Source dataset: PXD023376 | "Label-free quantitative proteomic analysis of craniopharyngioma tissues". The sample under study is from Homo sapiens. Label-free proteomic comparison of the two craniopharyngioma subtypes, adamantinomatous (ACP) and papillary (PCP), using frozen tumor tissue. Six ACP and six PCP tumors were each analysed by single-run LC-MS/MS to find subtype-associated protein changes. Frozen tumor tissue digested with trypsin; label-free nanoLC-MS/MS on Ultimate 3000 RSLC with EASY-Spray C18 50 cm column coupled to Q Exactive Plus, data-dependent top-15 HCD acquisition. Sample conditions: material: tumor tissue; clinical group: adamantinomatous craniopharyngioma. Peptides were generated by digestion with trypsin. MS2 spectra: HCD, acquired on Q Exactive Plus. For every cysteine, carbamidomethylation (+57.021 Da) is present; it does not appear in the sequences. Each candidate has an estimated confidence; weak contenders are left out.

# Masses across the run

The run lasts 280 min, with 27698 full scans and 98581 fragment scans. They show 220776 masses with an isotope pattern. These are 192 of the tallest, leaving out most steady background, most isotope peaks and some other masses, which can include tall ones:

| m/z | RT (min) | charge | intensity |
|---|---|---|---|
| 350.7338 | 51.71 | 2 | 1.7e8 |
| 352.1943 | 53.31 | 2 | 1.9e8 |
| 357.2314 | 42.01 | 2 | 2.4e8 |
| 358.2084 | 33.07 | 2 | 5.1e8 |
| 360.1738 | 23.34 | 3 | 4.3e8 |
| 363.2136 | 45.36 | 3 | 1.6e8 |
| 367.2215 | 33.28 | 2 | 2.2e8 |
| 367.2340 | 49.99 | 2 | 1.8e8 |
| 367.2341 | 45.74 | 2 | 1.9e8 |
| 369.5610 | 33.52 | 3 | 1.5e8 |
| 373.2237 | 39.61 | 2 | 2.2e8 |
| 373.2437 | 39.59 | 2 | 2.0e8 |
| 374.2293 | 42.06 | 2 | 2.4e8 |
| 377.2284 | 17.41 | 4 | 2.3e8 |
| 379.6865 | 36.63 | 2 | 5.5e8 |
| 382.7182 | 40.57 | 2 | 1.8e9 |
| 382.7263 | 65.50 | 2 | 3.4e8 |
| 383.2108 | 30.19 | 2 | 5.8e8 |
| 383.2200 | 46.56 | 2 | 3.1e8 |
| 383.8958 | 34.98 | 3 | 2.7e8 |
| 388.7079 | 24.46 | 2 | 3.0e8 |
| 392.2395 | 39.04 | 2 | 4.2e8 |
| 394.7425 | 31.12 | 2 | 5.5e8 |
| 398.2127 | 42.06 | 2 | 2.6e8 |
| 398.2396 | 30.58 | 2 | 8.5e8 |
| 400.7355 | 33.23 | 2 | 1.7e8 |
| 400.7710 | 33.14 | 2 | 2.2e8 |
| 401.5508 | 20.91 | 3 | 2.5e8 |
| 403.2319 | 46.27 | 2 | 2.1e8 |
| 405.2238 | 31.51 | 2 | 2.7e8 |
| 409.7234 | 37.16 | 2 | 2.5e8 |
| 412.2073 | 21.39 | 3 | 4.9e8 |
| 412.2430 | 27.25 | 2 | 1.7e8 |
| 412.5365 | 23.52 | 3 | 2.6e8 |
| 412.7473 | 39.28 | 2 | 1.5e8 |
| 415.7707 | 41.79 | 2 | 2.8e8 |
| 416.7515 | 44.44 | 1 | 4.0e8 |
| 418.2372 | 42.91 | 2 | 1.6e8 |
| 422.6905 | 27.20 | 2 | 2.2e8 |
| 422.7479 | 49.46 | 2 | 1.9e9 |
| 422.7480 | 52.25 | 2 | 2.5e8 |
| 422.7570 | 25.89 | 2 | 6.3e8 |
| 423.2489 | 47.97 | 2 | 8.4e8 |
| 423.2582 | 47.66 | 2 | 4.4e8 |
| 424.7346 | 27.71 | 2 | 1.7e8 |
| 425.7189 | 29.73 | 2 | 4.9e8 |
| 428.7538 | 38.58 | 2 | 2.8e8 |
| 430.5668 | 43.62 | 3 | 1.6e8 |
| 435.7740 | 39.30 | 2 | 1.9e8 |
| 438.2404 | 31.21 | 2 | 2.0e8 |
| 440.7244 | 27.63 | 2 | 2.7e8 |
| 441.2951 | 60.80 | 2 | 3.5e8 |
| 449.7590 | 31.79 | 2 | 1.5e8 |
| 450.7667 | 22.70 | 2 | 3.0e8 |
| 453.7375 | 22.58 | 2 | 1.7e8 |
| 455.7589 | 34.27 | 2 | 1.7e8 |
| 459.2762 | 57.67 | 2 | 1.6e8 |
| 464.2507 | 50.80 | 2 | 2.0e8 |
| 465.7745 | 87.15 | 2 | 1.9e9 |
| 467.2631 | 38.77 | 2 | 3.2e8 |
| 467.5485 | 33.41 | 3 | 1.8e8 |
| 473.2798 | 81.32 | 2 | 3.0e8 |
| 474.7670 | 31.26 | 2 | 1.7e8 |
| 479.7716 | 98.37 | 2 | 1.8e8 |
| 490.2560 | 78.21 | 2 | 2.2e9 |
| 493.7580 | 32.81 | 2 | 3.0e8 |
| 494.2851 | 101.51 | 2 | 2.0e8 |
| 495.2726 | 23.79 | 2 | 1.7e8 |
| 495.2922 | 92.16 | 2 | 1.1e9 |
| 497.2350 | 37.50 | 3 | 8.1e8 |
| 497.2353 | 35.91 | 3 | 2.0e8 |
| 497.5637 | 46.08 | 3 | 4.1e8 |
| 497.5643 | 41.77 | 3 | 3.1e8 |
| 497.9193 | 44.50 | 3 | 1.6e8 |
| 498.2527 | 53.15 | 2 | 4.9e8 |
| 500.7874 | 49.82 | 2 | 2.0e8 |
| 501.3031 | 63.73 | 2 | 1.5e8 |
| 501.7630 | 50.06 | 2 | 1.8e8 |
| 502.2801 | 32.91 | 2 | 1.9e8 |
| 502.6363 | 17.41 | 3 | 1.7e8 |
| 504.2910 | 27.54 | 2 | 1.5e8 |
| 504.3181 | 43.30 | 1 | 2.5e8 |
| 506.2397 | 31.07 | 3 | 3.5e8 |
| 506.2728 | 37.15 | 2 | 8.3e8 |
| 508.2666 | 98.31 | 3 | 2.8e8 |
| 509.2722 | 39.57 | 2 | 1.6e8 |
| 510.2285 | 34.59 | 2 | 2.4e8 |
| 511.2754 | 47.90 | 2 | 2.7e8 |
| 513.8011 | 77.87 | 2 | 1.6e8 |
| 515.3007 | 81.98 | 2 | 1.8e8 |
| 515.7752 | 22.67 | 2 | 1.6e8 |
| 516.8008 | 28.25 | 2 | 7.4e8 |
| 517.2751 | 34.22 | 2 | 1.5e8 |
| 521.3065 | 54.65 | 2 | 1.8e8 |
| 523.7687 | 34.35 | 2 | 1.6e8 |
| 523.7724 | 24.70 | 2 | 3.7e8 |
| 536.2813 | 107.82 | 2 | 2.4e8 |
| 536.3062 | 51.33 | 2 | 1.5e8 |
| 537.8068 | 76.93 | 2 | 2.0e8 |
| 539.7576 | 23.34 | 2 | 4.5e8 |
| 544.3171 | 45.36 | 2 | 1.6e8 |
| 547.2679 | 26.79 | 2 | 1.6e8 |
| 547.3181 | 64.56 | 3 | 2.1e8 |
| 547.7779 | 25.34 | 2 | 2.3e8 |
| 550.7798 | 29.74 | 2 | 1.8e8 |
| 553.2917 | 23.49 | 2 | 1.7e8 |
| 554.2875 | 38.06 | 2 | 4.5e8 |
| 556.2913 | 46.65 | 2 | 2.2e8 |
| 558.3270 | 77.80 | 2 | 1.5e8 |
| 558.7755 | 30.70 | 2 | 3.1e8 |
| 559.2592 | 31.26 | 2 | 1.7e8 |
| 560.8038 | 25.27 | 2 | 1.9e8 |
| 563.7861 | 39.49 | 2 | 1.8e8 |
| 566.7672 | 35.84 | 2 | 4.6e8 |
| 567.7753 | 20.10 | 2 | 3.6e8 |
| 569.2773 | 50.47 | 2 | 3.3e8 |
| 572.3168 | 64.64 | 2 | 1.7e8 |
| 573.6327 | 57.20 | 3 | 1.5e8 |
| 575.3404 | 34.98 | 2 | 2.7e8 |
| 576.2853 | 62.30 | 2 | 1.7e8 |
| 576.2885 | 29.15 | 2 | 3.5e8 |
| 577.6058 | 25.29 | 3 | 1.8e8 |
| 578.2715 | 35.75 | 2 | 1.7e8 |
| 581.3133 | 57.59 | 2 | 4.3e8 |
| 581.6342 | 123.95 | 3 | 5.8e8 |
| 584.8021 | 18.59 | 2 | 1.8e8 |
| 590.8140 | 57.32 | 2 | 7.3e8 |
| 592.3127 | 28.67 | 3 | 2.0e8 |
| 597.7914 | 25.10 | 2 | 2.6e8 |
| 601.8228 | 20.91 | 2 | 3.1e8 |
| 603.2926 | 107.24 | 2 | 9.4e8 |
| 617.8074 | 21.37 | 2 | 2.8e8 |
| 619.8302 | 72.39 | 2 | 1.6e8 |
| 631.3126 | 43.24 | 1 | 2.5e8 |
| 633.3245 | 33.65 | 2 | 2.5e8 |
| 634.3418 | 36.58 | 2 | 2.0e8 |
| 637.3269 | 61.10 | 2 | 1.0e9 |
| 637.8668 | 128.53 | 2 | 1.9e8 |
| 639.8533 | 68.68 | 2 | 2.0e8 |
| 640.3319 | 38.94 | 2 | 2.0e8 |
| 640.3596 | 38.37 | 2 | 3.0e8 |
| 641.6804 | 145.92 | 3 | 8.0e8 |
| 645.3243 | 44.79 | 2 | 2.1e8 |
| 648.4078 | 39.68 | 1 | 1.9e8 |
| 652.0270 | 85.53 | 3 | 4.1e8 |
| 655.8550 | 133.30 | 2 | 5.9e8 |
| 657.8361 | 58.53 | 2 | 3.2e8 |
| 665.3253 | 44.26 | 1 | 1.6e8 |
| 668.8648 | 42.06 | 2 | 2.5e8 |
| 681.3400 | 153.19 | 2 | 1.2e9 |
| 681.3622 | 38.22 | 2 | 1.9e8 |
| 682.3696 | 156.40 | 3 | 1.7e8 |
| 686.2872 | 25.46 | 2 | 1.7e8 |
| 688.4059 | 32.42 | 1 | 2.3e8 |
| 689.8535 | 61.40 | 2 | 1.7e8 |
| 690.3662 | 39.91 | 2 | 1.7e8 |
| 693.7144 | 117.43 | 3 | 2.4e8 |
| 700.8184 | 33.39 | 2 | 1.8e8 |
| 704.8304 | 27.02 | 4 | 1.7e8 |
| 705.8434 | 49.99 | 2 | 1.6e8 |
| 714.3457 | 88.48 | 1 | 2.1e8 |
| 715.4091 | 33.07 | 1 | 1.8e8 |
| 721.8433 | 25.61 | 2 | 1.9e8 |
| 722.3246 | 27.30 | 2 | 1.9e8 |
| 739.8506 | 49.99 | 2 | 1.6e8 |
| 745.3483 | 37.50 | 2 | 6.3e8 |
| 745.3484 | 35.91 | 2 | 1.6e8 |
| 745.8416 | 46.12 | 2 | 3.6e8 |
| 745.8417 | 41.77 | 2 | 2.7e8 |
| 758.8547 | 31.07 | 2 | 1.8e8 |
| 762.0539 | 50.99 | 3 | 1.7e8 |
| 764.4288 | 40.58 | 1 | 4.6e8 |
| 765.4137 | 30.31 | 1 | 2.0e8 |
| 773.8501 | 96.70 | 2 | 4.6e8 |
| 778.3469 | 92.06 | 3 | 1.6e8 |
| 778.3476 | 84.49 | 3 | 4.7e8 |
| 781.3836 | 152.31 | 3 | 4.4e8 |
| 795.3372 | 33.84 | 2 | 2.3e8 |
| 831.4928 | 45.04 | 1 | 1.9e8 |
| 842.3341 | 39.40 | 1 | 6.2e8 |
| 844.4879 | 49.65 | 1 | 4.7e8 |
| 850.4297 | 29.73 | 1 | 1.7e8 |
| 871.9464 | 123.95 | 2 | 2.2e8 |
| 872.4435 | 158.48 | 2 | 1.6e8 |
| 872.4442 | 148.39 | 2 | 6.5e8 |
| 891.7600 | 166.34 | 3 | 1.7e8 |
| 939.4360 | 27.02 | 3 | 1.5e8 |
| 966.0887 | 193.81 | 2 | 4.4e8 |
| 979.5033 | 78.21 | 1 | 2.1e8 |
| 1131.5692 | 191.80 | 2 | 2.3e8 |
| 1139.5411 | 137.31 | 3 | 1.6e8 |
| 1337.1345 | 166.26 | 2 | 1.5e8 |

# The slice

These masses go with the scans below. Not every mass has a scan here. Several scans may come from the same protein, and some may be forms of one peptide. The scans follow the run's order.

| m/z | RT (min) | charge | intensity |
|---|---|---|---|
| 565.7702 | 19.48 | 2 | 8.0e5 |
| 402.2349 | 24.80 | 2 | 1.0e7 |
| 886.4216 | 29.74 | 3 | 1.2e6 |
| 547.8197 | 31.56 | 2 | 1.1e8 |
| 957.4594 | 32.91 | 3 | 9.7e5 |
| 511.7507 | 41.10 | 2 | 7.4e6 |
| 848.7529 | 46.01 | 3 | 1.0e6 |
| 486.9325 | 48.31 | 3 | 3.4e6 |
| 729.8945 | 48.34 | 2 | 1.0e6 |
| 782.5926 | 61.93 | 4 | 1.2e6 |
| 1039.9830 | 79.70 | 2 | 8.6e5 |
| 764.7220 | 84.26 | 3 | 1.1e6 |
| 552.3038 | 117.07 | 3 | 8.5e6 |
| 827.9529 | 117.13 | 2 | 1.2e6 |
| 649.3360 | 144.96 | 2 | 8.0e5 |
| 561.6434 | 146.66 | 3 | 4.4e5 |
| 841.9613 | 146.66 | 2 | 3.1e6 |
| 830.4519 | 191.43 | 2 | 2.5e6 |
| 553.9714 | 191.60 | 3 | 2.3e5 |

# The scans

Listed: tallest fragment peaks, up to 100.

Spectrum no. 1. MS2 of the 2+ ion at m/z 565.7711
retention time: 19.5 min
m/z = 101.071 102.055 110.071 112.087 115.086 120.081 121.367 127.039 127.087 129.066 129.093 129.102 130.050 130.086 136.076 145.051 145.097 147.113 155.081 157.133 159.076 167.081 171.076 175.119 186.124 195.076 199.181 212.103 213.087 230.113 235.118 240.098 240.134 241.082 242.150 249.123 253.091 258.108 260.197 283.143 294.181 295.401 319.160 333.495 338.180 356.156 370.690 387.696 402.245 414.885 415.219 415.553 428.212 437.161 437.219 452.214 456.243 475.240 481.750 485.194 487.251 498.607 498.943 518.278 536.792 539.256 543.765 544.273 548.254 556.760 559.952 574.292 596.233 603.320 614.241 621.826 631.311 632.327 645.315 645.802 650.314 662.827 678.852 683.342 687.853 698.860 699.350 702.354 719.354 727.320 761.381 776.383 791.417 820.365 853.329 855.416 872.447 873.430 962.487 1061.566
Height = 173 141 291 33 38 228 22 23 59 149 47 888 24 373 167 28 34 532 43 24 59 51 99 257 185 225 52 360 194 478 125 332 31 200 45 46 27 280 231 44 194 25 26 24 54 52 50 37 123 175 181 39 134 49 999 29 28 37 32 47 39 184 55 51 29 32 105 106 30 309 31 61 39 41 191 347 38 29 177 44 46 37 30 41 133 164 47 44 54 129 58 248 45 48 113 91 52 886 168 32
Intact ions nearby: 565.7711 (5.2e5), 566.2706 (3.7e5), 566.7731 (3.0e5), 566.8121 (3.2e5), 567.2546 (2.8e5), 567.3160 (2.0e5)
Leading candidate: QEPGSNEEIK - 0.99
Source protein: Phospholipid hydroperoxide glutathione peroxidase GPX4 (GPX4, P36969)
Annotated peaks: a1 at 101.07 | immonium E at 102.06 | internal PG-CO at 127.09 | y1-H2O at 129.10 | y1-NH3 at 130.09 | y1 at 147.11 | internal PG at 155.08 | a2 at 230.11 | b2-H2O at 240.10 | b2-NH3 at 241.08 | b2 at 258.11 | y2 at 260.20 | internal PGSN at 356.16 | y8-H2O++ at 428.21 | y8++ at 437.22 | y4 at 518.28 | precursor-H2O++ at 556.76 | b6-NH3 at 596.23 | internal PGSNEE at 614.24 | y5 at 632.33 | y6 at 719.35 | y7 at 776.38 | b8-H2O at 853.33 | y8-H2O at 855.42 | y8 at 873.43

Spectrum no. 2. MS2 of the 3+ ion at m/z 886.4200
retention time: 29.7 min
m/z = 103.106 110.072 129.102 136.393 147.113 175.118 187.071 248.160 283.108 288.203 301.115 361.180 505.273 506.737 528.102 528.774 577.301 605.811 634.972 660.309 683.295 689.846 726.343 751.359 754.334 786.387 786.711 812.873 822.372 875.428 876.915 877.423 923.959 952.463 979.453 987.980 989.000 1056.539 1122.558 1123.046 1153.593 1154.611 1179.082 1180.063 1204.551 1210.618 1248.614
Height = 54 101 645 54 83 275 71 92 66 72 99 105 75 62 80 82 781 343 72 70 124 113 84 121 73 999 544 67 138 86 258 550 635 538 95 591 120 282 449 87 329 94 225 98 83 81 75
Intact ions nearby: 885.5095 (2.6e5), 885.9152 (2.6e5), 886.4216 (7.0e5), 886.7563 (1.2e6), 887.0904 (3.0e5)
Leading candidate: GEGGP(+15.99)P(+15.99)GVAGPP(+15.99)GGSGPAGPP(+15.99)GP(+15.99)QGVKGER - 0.35
Source protein: Collagen alpha-1(III) chain (COL3A1, P02461), if the peptide is right
Annotated peaks: y1 at 175.12 | b2 at 187.07 | b4 at 301.12 | y3 at 361.18 | y10++ at 528.77 | y11++ at 577.30 | y12++ at 605.81 | b8 at 683.30 | a9 at 726.34 | b9 at 754.33 | y19++ at 875.43 | y20++ at 923.96 | y21++ at 952.46 | y22++ at 987.98 | y10 at 1056.54 | y25++ at 1122.56 | y11 at 1153.59 | y26++ at 1179.08 | y12 at 1210.62

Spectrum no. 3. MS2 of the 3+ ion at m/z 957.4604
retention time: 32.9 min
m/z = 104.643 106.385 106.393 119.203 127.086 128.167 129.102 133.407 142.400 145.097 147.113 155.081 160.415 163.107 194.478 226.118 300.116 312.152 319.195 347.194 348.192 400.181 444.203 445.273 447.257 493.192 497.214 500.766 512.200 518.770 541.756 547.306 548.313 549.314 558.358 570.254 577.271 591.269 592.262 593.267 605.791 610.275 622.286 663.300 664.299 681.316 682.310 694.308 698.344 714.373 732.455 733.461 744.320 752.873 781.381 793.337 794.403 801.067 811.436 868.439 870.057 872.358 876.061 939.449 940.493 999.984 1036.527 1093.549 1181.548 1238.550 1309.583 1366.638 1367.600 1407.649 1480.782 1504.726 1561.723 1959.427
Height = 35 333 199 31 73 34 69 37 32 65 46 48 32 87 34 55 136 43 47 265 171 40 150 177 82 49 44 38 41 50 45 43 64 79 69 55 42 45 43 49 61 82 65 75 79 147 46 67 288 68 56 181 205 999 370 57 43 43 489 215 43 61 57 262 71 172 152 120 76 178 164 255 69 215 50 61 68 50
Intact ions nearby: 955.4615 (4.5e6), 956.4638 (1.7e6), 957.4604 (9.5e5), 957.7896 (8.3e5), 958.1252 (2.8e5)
Leading candidate: not identified

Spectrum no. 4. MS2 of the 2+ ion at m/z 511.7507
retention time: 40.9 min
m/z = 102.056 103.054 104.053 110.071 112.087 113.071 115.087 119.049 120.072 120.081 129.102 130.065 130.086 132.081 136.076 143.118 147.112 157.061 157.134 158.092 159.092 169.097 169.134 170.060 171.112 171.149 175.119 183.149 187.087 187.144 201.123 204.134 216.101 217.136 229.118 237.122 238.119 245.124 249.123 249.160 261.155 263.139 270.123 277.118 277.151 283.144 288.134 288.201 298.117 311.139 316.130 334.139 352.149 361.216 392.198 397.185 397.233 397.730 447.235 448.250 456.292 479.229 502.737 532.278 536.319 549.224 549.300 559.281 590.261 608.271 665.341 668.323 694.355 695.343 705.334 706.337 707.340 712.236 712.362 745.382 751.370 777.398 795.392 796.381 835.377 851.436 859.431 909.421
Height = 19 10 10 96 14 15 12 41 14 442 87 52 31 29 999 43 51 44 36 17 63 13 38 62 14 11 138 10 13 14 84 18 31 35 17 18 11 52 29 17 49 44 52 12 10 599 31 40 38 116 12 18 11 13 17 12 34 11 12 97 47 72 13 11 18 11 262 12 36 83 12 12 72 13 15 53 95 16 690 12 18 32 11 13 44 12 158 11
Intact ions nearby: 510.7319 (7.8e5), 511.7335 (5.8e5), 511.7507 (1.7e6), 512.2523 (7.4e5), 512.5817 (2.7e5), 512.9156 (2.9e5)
Leading candidate: YFYTSVSR - 0.99
Source protein: HLA class I histocompatibility antigen, B alpha chain (HLA-B, P01889)
Annotated peaks: immonium R-NH3 at 112.09 | immonium F at 120.08 | immonium Y at 136.08 | y1-NH3 at 158.09 | y1 at 175.12 | y2-NH3 at 245.12 | a2 at 283.14 | b2 at 311.14 | internal YTS-H2O at 334.14 | internal YTS at 352.15 | y3 at 361.22 | y4 at 448.25 | y5-NH3 at 532.28 | y5 at 549.30 | y6-H2O at 694.36 | y6 at 712.36 | y7 at 859.43

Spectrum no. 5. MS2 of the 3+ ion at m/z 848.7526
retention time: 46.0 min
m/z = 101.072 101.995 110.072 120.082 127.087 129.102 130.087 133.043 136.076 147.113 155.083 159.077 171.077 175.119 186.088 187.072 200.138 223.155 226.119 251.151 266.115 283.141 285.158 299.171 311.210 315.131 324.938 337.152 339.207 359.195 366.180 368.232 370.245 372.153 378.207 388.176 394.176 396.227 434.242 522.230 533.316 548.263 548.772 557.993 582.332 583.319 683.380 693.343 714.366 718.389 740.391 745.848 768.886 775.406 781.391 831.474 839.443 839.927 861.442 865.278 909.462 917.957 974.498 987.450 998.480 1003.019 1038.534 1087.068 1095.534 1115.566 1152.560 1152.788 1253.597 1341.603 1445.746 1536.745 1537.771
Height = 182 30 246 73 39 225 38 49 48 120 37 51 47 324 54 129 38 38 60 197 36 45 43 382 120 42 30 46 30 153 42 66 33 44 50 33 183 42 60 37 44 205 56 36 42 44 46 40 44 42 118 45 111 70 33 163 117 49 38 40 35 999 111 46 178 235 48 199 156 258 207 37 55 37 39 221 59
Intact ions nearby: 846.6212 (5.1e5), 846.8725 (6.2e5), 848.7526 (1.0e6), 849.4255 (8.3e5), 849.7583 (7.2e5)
Leading candidate: GEQGPAGLP(+15.99)GKP(+15.99)GLTGPP(+15.99)GNMGPQGPK - 0.75
Source protein: Collagen alpha-1(X) chain (COL10A1, Q03692), if the peptide is right
Annotated peaks: immonium Q at 101.07 | internal GP-CO at 127.09 | y1-H2O at 129.10 | y1-NH3 at 130.09 | y1 at 147.11 | internal GP at 155.08 | a2 at 159.08 | internal P(+15.99)G at 171.08 | internal QG at 186.09 | b2 at 187.07 | internal PQ at 226.12 | internal QGP at 283.14 | internal P(+15.99)GK at 299.17 | b3 at 315.13 | b4 at 372.15 | b6-H2O at 522.23 | y11++ at 548.26 | y6 at 583.32 | y7 at 714.37 | y16++ at 768.89 | y18++ at 861.44 | y19-NH3++ at 909.46 | y19++ at 917.96 | y20++ at 974.50 | y10 at 998.48 | y21++ at 1003.02 | y22++ at 1038.53 | y23++ at 1087.07 | y11 at 1095.53 | y24++ at 1115.57 | y12 at 1152.56 | y13 at 1253.60 | y16 at 1536.75

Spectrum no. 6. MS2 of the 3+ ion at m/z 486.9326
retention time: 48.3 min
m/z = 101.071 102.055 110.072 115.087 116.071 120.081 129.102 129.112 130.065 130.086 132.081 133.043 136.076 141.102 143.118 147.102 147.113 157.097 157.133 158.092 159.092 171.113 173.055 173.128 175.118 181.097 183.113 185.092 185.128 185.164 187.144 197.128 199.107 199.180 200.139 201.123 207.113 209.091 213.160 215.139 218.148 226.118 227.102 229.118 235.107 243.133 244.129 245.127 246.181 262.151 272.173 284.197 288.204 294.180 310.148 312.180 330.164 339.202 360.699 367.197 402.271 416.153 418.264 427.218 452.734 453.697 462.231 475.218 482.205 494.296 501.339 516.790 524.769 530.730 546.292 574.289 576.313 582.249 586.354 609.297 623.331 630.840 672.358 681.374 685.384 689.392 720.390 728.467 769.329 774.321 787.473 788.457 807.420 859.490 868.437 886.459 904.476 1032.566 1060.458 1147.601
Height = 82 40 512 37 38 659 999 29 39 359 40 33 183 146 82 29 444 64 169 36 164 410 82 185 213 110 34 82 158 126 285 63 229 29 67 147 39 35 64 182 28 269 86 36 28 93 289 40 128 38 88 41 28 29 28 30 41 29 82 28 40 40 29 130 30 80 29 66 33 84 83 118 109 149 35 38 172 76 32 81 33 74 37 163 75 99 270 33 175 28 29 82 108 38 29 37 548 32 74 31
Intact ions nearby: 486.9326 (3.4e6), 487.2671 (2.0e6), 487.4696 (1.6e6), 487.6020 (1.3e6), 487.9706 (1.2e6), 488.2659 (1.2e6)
Leading candidate: PTLDKPSPETFVK - 0.99
Source protein: Very-long-chain 3-oxoacyl-CoA reductase (HSD17B12, Q53GQ0)
Annotated peaks: immonium E at 102.06 | immonium F at 120.08 | y1-H2O at 129.10 | y1-NH3 at 130.09 | y1 at 147.11 | a2 at 171.11 | b2-H2O at 181.10 | y3++ at 197.13 | b2 at 199.11 | y2 at 246.18 | a3 at 284.20 | b3-H2O at 294.18 | internal TLD at 330.16 | y6++ at 360.70 | b4 at 427.22 | internal PETF at 475.22 | y4 at 494.30 | y9++ at 516.79 | b10-H2O++ at 524.77 | internal PETFV at 574.29 | y5 at 623.33 | y11++ at 630.84 | y12-H2O++ at 672.36 | y12++ at 681.37 | y6 at 720.39 | y7 at 807.42 | y8-H2O at 886.46 | y8 at 904.48 | y9 at 1032.57 | y10 at 1147.60

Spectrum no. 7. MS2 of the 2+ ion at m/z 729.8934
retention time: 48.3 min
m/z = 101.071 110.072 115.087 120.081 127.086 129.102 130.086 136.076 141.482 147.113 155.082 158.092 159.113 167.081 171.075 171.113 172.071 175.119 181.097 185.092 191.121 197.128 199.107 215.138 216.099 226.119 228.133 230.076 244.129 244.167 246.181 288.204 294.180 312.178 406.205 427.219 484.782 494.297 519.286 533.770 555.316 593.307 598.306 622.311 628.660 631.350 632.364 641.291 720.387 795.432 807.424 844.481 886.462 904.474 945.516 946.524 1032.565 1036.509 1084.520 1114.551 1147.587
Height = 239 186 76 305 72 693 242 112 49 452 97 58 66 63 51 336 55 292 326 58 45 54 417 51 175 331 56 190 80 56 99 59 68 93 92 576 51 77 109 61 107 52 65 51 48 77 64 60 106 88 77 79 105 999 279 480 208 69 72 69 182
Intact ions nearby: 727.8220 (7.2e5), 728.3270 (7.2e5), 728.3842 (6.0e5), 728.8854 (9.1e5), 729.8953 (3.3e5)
Same neutral mass as scan 6, in a different charge state and at about the same time. The peaks in common include that scan's y1, y2, y4, y6, y7, y8, y9 and y10.
Leading candidate: PTLDKPSPETFVK - 0.99
Source protein: Very-long-chain 3-oxoacyl-CoA reductase (HSD17B12, Q53GQ0)
Annotated peaks: immonium F at 120.08 | y1-H2O at 129.10 | y1-NH3 at 130.09 | y1 at 147.11 | internal PS-H2O at 167.08 | a2 at 171.11 | b2-H2O at 181.10 | internal PS at 185.09 | internal TL-H2O at 197.13 | b2 at 199.11 | internal TL at 215.14 | internal DK at 244.13 | y2 at 246.18 | b3-H2O at 294.18 | b4 at 427.22 | y4 at 494.30 | b10++ at 533.77 | b5 at 555.32 | b11-H2O++ at 598.31 | y6 at 720.39 | y7 at 807.42 | y8-H2O at 886.46 | y8 at 904.47 | y9 at 1032.57 | y10 at 1147.59

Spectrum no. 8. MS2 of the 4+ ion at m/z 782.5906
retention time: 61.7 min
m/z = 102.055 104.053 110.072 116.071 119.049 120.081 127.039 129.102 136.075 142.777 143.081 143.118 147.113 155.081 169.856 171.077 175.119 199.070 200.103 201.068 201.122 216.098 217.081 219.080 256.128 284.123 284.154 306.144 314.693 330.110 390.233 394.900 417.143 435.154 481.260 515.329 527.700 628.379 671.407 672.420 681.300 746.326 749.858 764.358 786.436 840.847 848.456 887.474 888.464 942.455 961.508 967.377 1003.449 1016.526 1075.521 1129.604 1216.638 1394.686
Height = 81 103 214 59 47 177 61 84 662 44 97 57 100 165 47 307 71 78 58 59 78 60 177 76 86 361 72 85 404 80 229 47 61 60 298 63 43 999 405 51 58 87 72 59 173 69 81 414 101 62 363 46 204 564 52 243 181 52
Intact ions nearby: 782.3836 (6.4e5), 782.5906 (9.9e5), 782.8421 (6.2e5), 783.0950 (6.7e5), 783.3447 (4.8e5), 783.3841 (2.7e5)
Leading candidate: no confident match

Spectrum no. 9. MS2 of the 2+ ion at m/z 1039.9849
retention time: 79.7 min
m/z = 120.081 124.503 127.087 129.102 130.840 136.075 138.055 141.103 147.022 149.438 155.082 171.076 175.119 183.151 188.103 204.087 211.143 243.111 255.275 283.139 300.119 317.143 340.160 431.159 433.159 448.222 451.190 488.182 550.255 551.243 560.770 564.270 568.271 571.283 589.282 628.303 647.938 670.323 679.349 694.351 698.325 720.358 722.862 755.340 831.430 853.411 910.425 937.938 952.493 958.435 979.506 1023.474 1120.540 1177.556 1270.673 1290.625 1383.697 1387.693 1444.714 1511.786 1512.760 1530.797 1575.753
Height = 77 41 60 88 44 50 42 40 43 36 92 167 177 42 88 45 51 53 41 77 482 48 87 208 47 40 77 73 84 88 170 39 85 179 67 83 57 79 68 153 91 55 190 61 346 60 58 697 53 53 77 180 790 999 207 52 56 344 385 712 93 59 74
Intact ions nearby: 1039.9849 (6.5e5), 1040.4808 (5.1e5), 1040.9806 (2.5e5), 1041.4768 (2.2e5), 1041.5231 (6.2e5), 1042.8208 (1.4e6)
Leading candidate: GFP(+15.99)GEMGPIGPP(+15.99)GPQGPP(+15.99)GER - 0.70
Source protein: Collagen alpha-1(X) chain (COL10A1, Q03692), if the peptide is right
Annotated peaks: immonium F at 120.08 | internal GP-CO at 127.09 | internal GP at 155.08 | internal P(+15.99)G at 171.08 | y1 at 175.12 | internal PI at 211.14 | internal GPQ at 283.14 | internal P(+15.99)GE at 300.12 | internal GPQG at 340.16 | internal P(+15.99)GEM at 431.16 | internal P(+15.99)GEMG at 488.18 | y11++ at 560.77 | y5 at 571.28 | y12++ at 589.28 | y6 at 628.30 | y14++ at 694.35 | y15++ at 722.86 | y8 at 853.41 | y19++ at 937.94 | y10 at 1023.47 | y11 at 1120.54 | y12 at 1177.56 | y14 at 1387.69 | y15 at 1444.71 | y16 at 1575.75

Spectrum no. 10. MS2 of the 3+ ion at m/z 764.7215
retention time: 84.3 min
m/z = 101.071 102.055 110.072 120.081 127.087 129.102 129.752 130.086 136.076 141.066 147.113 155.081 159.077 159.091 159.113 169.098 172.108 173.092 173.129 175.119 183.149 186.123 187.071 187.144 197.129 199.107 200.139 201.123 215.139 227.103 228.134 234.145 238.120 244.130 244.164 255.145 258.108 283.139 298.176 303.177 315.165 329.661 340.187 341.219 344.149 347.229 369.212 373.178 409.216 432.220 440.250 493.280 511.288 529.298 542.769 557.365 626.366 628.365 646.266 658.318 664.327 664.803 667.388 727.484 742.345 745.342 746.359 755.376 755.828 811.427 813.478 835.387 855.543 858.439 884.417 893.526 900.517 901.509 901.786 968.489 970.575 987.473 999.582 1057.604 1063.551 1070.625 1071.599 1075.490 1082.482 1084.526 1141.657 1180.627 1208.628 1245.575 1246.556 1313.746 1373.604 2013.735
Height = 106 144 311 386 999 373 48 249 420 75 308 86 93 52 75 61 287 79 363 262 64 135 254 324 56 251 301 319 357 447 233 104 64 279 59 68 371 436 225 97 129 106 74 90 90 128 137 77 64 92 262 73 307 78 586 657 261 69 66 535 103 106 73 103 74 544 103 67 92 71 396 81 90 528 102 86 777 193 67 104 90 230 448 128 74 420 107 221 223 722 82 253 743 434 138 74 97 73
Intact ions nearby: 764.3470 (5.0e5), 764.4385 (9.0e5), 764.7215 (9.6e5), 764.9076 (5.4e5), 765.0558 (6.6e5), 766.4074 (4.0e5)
Leading candidate: GEAVLRPGLDAEPELSPEEQR - 0.99
Source protein: Protein cholesin (CHLSN, Q9BRJ6)
Annotated peaks: immonium Q at 101.07 | immonium E at 102.06 | a2 at 159.08 | y1 at 175.12 | b2 at 187.07 | b3 at 258.11 | internal LSP at 298.18 | y2 at 303.18 | y5++ at 329.66 | internal PEL at 340.19 | y6++ at 373.18 | y3 at 432.22 | y9++ at 542.77 | b6 at 626.37 | y5 at 658.32 | y6 at 745.34 | y7 at 858.44 | b9 at 893.53 | y17++ at 968.49 | y8 at 987.47 | y9 at 1084.53 | a12 at 1180.63 | b12 at 1208.63
Probable co-eluting peptide: TLTAAAVSGAQPILSK/2 at m/z 764.44, with y1 at 147.11 | b2 at 215.14 | y2 at 234.15 | y3 at 347.23 | b6 at 529.30 | y5 at 557.37 | b7 at 628.37 | y8 at 813.48 | y9 at 900.52 | y10 at 999.58 | y11 at 1070.63 | y12 at 1141.66 | y14 at 1313.75

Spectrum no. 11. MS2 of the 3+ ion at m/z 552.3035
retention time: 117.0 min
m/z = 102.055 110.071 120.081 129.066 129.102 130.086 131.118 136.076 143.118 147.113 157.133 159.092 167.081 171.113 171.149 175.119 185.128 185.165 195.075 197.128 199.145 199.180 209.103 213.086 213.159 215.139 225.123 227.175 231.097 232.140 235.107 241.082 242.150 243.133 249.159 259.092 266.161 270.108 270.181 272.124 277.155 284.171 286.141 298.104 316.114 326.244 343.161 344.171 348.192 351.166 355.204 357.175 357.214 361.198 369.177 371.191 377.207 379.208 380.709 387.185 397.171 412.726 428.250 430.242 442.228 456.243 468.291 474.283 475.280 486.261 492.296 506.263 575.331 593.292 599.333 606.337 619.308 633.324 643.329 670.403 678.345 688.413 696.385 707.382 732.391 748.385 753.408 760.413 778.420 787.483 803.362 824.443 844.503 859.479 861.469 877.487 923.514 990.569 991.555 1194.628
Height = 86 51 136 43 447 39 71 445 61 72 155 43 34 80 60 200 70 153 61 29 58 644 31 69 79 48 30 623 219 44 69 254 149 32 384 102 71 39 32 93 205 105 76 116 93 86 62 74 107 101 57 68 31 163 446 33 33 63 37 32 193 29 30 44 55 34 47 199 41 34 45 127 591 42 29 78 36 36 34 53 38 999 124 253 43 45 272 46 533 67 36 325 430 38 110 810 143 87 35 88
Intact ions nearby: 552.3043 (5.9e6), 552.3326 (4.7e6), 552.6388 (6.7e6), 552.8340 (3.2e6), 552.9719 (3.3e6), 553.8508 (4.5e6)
Leading candidate: IYAIGDVVAGPMLAHK - 0.99
Source protein: Dihydrolipoyl dehydrogenase, mitochondrial (DLD, P09622)
Annotated peaks: immonium H at 110.07 | y1-H2O at 129.10 | y1-NH3 at 130.09 | immonium Y at 136.08 | y1 at 147.11 | a2 at 249.16 | y2-H2O at 266.16 | b2 at 277.16 | y2 at 284.17 | b3 at 348.19 | y3 at 355.20 | y7++ at 377.21 | y8++ at 412.73 | y4 at 468.29 | y5 at 599.33 | b6 at 633.32 | y6 at 696.39 | b7 at 732.39 | y7 at 753.41 | y8 at 824.44 | y9 at 923.51 | y12 at 1194.63

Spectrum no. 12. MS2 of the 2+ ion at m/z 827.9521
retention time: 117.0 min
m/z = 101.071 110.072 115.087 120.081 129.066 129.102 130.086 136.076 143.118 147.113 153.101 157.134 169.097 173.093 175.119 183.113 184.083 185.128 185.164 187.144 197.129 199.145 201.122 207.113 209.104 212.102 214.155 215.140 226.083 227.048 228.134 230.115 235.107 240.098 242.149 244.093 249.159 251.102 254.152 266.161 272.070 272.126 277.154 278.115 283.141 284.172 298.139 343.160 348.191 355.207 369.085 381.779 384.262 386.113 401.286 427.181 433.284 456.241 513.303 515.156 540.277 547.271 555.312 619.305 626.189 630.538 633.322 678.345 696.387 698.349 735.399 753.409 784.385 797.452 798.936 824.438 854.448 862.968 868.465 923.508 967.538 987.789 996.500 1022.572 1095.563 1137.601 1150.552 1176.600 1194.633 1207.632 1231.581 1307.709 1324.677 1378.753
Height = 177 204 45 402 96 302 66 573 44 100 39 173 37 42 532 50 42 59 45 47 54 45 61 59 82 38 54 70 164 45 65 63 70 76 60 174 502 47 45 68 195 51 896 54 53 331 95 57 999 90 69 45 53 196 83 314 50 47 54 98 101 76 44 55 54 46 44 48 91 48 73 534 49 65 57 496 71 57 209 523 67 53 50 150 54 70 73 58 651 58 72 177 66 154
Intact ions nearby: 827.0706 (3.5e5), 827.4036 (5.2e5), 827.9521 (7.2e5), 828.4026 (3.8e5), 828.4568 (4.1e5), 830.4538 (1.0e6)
Same neutral mass as scan 11, in a different charge state and at about the same time. The peaks in common include scan 11's y1, y2, y3, y6, y7, y8, y9 and y12.
Leading candidate: IYAIGDVVAGPMLAHK - 0.99
Source protein: Dihydrolipoyl dehydrogenase, mitochondrial (DLD, P09622)
Annotated peaks: internal AG-CO at 101.07 | immonium H at 110.07 | internal AG at 129.07 | y1-H2O at 129.10 | y1-NH3 at 130.09 | immonium Y at 136.08 | y1 at 147.11 | internal AI-CO at 157.13 | internal AI at 185.13 | internal VV at 199.15 | internal YA-CO at 207.11 | internal AH at 209.10 | internal VAG at 228.13 | internal YA at 235.11 | internal AIG at 242.15 | a2 at 249.16 | y2-H2O at 266.16 | internal GDV at 272.13 | b2 at 277.15 | y2 at 284.17 | b3 at 348.19 | y3 at 355.21 | b6 at 633.32 | y6 at 696.39 | y7 at 753.41 | y8 at 824.44 | y9 at 923.51 | y10 at 1022.57 | y11 at 1137.60 | y12-H2O at 1176.60 | y12 at 1194.63 | y13 at 1307.71 | y14 at 1378.75

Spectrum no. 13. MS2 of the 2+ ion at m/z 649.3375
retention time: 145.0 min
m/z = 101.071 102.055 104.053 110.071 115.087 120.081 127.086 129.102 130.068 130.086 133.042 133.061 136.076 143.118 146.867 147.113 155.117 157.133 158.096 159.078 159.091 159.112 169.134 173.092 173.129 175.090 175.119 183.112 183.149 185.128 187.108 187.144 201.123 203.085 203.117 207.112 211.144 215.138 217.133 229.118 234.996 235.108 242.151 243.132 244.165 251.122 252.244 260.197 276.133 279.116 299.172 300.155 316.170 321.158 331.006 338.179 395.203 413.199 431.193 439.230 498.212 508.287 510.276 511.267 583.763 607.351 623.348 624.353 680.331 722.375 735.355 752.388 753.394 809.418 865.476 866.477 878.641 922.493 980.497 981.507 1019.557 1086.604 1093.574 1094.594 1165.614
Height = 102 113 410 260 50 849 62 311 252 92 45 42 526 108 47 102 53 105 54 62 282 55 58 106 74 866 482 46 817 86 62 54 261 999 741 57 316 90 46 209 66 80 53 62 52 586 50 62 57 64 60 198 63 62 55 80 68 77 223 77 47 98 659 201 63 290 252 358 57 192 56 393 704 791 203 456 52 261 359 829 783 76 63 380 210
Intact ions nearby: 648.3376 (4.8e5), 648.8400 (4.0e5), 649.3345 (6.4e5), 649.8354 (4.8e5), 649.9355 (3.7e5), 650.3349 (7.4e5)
Leading candidate: FMPLSDVLYGR - 0.99
Source protein: ADP-ribosyl cyclase/cyclic ADP-ribose hydrolase 2 (BST1, Q10588)
Annotated peaks: immonium M at 104.05 | immonium F at 120.08 | immonium Y at 136.08 | y1 at 175.12 | a2 at 251.12 | b2 at 279.12 | y3 at 395.20 | internal PLSD at 413.20 | y4 at 508.29 | y9++ at 510.28 | y5 at 607.35 | y6 at 722.38 | y7 at 809.42 | y8 at 922.49 | y9 at 1019.56

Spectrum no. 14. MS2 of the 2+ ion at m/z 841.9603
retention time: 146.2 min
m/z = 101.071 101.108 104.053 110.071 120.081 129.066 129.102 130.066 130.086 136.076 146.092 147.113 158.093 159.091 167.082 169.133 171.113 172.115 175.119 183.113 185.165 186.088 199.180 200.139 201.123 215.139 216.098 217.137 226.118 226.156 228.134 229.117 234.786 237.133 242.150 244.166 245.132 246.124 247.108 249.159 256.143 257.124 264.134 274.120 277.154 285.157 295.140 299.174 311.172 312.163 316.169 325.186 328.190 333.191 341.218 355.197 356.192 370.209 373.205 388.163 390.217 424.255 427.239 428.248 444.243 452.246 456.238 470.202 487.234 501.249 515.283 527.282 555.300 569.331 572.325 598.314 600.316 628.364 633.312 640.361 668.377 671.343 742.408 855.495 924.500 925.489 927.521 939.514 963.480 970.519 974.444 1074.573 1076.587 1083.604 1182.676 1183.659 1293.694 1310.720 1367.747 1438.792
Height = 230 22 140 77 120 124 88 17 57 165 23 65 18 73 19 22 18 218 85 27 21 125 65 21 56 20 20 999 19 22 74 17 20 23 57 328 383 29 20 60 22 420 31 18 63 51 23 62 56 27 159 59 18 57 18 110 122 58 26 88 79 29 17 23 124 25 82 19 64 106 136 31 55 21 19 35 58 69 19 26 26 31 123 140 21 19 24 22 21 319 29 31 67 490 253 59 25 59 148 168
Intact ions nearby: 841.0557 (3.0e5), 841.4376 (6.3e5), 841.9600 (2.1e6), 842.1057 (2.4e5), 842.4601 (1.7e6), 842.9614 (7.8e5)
Leading candidate: MIAGQVLDINLAAEPK - 0.99
Source protein: Heterogeneous nuclear ribonucleoproteins C1/C2 (HNRNPC, P07910)
Annotated peaks: immonium Q at 101.07 | immonium K at 101.11 | immonium M at 104.05 | internal AG at 129.07 | y1-H2O at 129.10 | y1-NH3 at 130.09 | y1 at 147.11 | internal GQ-CO at 158.09 | internal GQ at 186.09 | internal QV-CO at 200.14 | internal LD-CO at 201.12 | a2 at 217.14 | y2-H2O at 226.16 | internal QV at 228.13 | internal LD at 229.12 | internal IAG at 242.15 | y2 at 244.17 | b2 at 245.13 | internal AGQ at 257.12 | internal GQV at 285.16 | internal NLA at 299.17 | b3 at 316.17 | internal VLD at 328.19 | internal QVL at 341.22 | y3-H2O at 355.20 | internal AGQV at 356.19 | internal IAGQ at 370.21 | y3 at 373.21 | y8++ at 428.25 | y4 at 444.24 | b5 at 501.25 | y5 at 515.28 | a6 at 572.33 | b6 at 600.32 | y6 at 628.36 | y7 at 742.41 | y8 at 855.50 | y9 at 970.52 | y10 at 1083.60 | y11 at 1182.68 | b13-NH3 at 1293.69 | b13 at 1310.72 | y13 at 1367.75 | y14 at 1438.79

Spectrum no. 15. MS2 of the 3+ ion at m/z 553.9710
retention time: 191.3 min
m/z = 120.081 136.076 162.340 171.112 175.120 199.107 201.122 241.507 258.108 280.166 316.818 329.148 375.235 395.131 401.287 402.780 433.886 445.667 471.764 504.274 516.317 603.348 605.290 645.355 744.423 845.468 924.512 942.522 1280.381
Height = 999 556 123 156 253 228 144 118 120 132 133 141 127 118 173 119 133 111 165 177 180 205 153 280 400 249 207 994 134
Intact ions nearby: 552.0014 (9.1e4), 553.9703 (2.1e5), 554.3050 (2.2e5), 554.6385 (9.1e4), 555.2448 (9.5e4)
Leading candidate: IAAADYIPTVEDILR - 0.99
Source protein: Guanine nucleotide-binding protein G(z) subunit alpha (GNAZ, P19086)
Annotated peaks: immonium Y at 136.08 | internal PT-CO at 171.11 | y1 at 175.12 | internal PT at 199.11 | internal TV at 201.12 | internal AAD at 258.11 | y3 at 401.29 | y8++ at 471.76 | y4 at 516.32 | b6 at 605.29 | y5 at 645.36 | y6 at 744.42 | y7 at 845.47 | y8-H2O at 924.51 | y8 at 942.52

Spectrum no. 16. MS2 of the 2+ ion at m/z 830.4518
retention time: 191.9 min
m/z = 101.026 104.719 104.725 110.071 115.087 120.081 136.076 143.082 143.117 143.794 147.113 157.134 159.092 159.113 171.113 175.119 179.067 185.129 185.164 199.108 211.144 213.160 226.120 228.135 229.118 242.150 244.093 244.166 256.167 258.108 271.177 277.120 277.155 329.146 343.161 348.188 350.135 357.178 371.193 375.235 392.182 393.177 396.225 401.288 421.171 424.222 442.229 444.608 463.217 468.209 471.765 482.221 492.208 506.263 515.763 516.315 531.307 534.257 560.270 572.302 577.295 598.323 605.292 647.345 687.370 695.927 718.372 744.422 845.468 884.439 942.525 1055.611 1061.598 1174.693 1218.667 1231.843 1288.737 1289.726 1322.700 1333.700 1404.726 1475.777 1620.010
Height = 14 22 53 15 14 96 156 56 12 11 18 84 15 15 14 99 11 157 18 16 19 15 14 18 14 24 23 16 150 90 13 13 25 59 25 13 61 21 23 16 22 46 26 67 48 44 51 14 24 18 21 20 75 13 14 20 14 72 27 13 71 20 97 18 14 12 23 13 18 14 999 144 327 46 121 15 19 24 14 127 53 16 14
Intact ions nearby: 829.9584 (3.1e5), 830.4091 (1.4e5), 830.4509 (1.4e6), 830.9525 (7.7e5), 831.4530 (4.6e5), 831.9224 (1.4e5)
Same neutral mass as scan 15, at another charge. Recurring here: scan 15's b6, y1, y3, y4, y6, y7, y8 and y8++.
Leading candidate: IAAADYIPTVEDILR - 0.99
Source protein: Guanine nucleotide-binding protein G(z) subunit alpha (GNAZ, P19086)
Annotated peaks: internal AA-CO at 115.09 | immonium Y at 136.08 | internal AA at 143.08 | a2 at 157.13 | internal PT-CO at 171.11 | y1 at 175.12 | b2 at 185.13 | internal PT at 199.11 | internal IP at 211.14 | internal VE at 229.12 | b3 at 256.17 | internal AAD at 258.11 | y2-NH3 at 271.18 | internal YI at 277.16 | internal AAAD at 329.15 | internal ADY at 350.14 | internal DYI at 392.18 | y3 at 401.29 | internal AADY at 421.17 | b5-H2O at 424.22 | b5 at 442.23 | internal ADYI at 463.22 | y8++ at 471.77 | y4 at 516.32 | a6 at 577.30 | b6 at 605.29 | b7 at 718.37 | y6 at 744.42 | y7 at 845.47 | y8 at 942.53 | y9 at 1055.61 | y10 at 1218.67 | y11 at 1333.70 | y12 at 1404.73 | y13 at 1475.78

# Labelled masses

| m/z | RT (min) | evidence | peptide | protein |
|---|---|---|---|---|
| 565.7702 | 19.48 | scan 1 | QEPGSNEEIK | GPX4 |
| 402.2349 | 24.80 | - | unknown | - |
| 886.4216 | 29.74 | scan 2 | GEGGP(+15.99)P(+15.99)GVAGPP(+15.99)GGSGPAGPP(+15.99)GP(+15.99)QGVKGER (only a guess) | COL3A1, if the peptide is right |
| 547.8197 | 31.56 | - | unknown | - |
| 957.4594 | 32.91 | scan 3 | unknown | - |
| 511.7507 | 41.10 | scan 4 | YFYTSVSR | HLA-B |
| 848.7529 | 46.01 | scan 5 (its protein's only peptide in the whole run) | GEQGPAGLP(+15.99)GKP(+15.99)GLTGPP(+15.99)GNMGPQGPK (uncertain) | COL10A1, if the peptide is right (rests on one peptide) |
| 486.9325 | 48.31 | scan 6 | PTLDKPSPETFVK | HSD17B12 |
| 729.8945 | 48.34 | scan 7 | PTLDKPSPETFVK | HSD17B12 |
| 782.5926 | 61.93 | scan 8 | unknown | - |
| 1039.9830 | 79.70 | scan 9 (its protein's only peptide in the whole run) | GFP(+15.99)GEMGPIGPP(+15.99)GPQGPP(+15.99)GER (uncertain) | COL10A1, if the peptide is right (rests on one peptide) |
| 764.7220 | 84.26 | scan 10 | GEAVLRPGLDAEPELSPEEQR | CHLSN |
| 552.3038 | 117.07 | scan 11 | IYAIGDVVAGPMLAHK | DLD |
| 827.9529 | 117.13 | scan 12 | IYAIGDVVAGPMLAHK | DLD |
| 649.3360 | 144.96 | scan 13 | FMPLSDVLYGR | BST1 |
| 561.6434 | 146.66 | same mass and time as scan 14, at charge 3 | MIAGQVLDINLAAEPK | HNRNPC |
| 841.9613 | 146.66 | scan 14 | MIAGQVLDINLAAEPK | HNRNPC |
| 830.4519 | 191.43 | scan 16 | IAAADYIPTVEDILR | GNAZ |
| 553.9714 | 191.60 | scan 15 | IAAADYIPTVEDILR | GNAZ |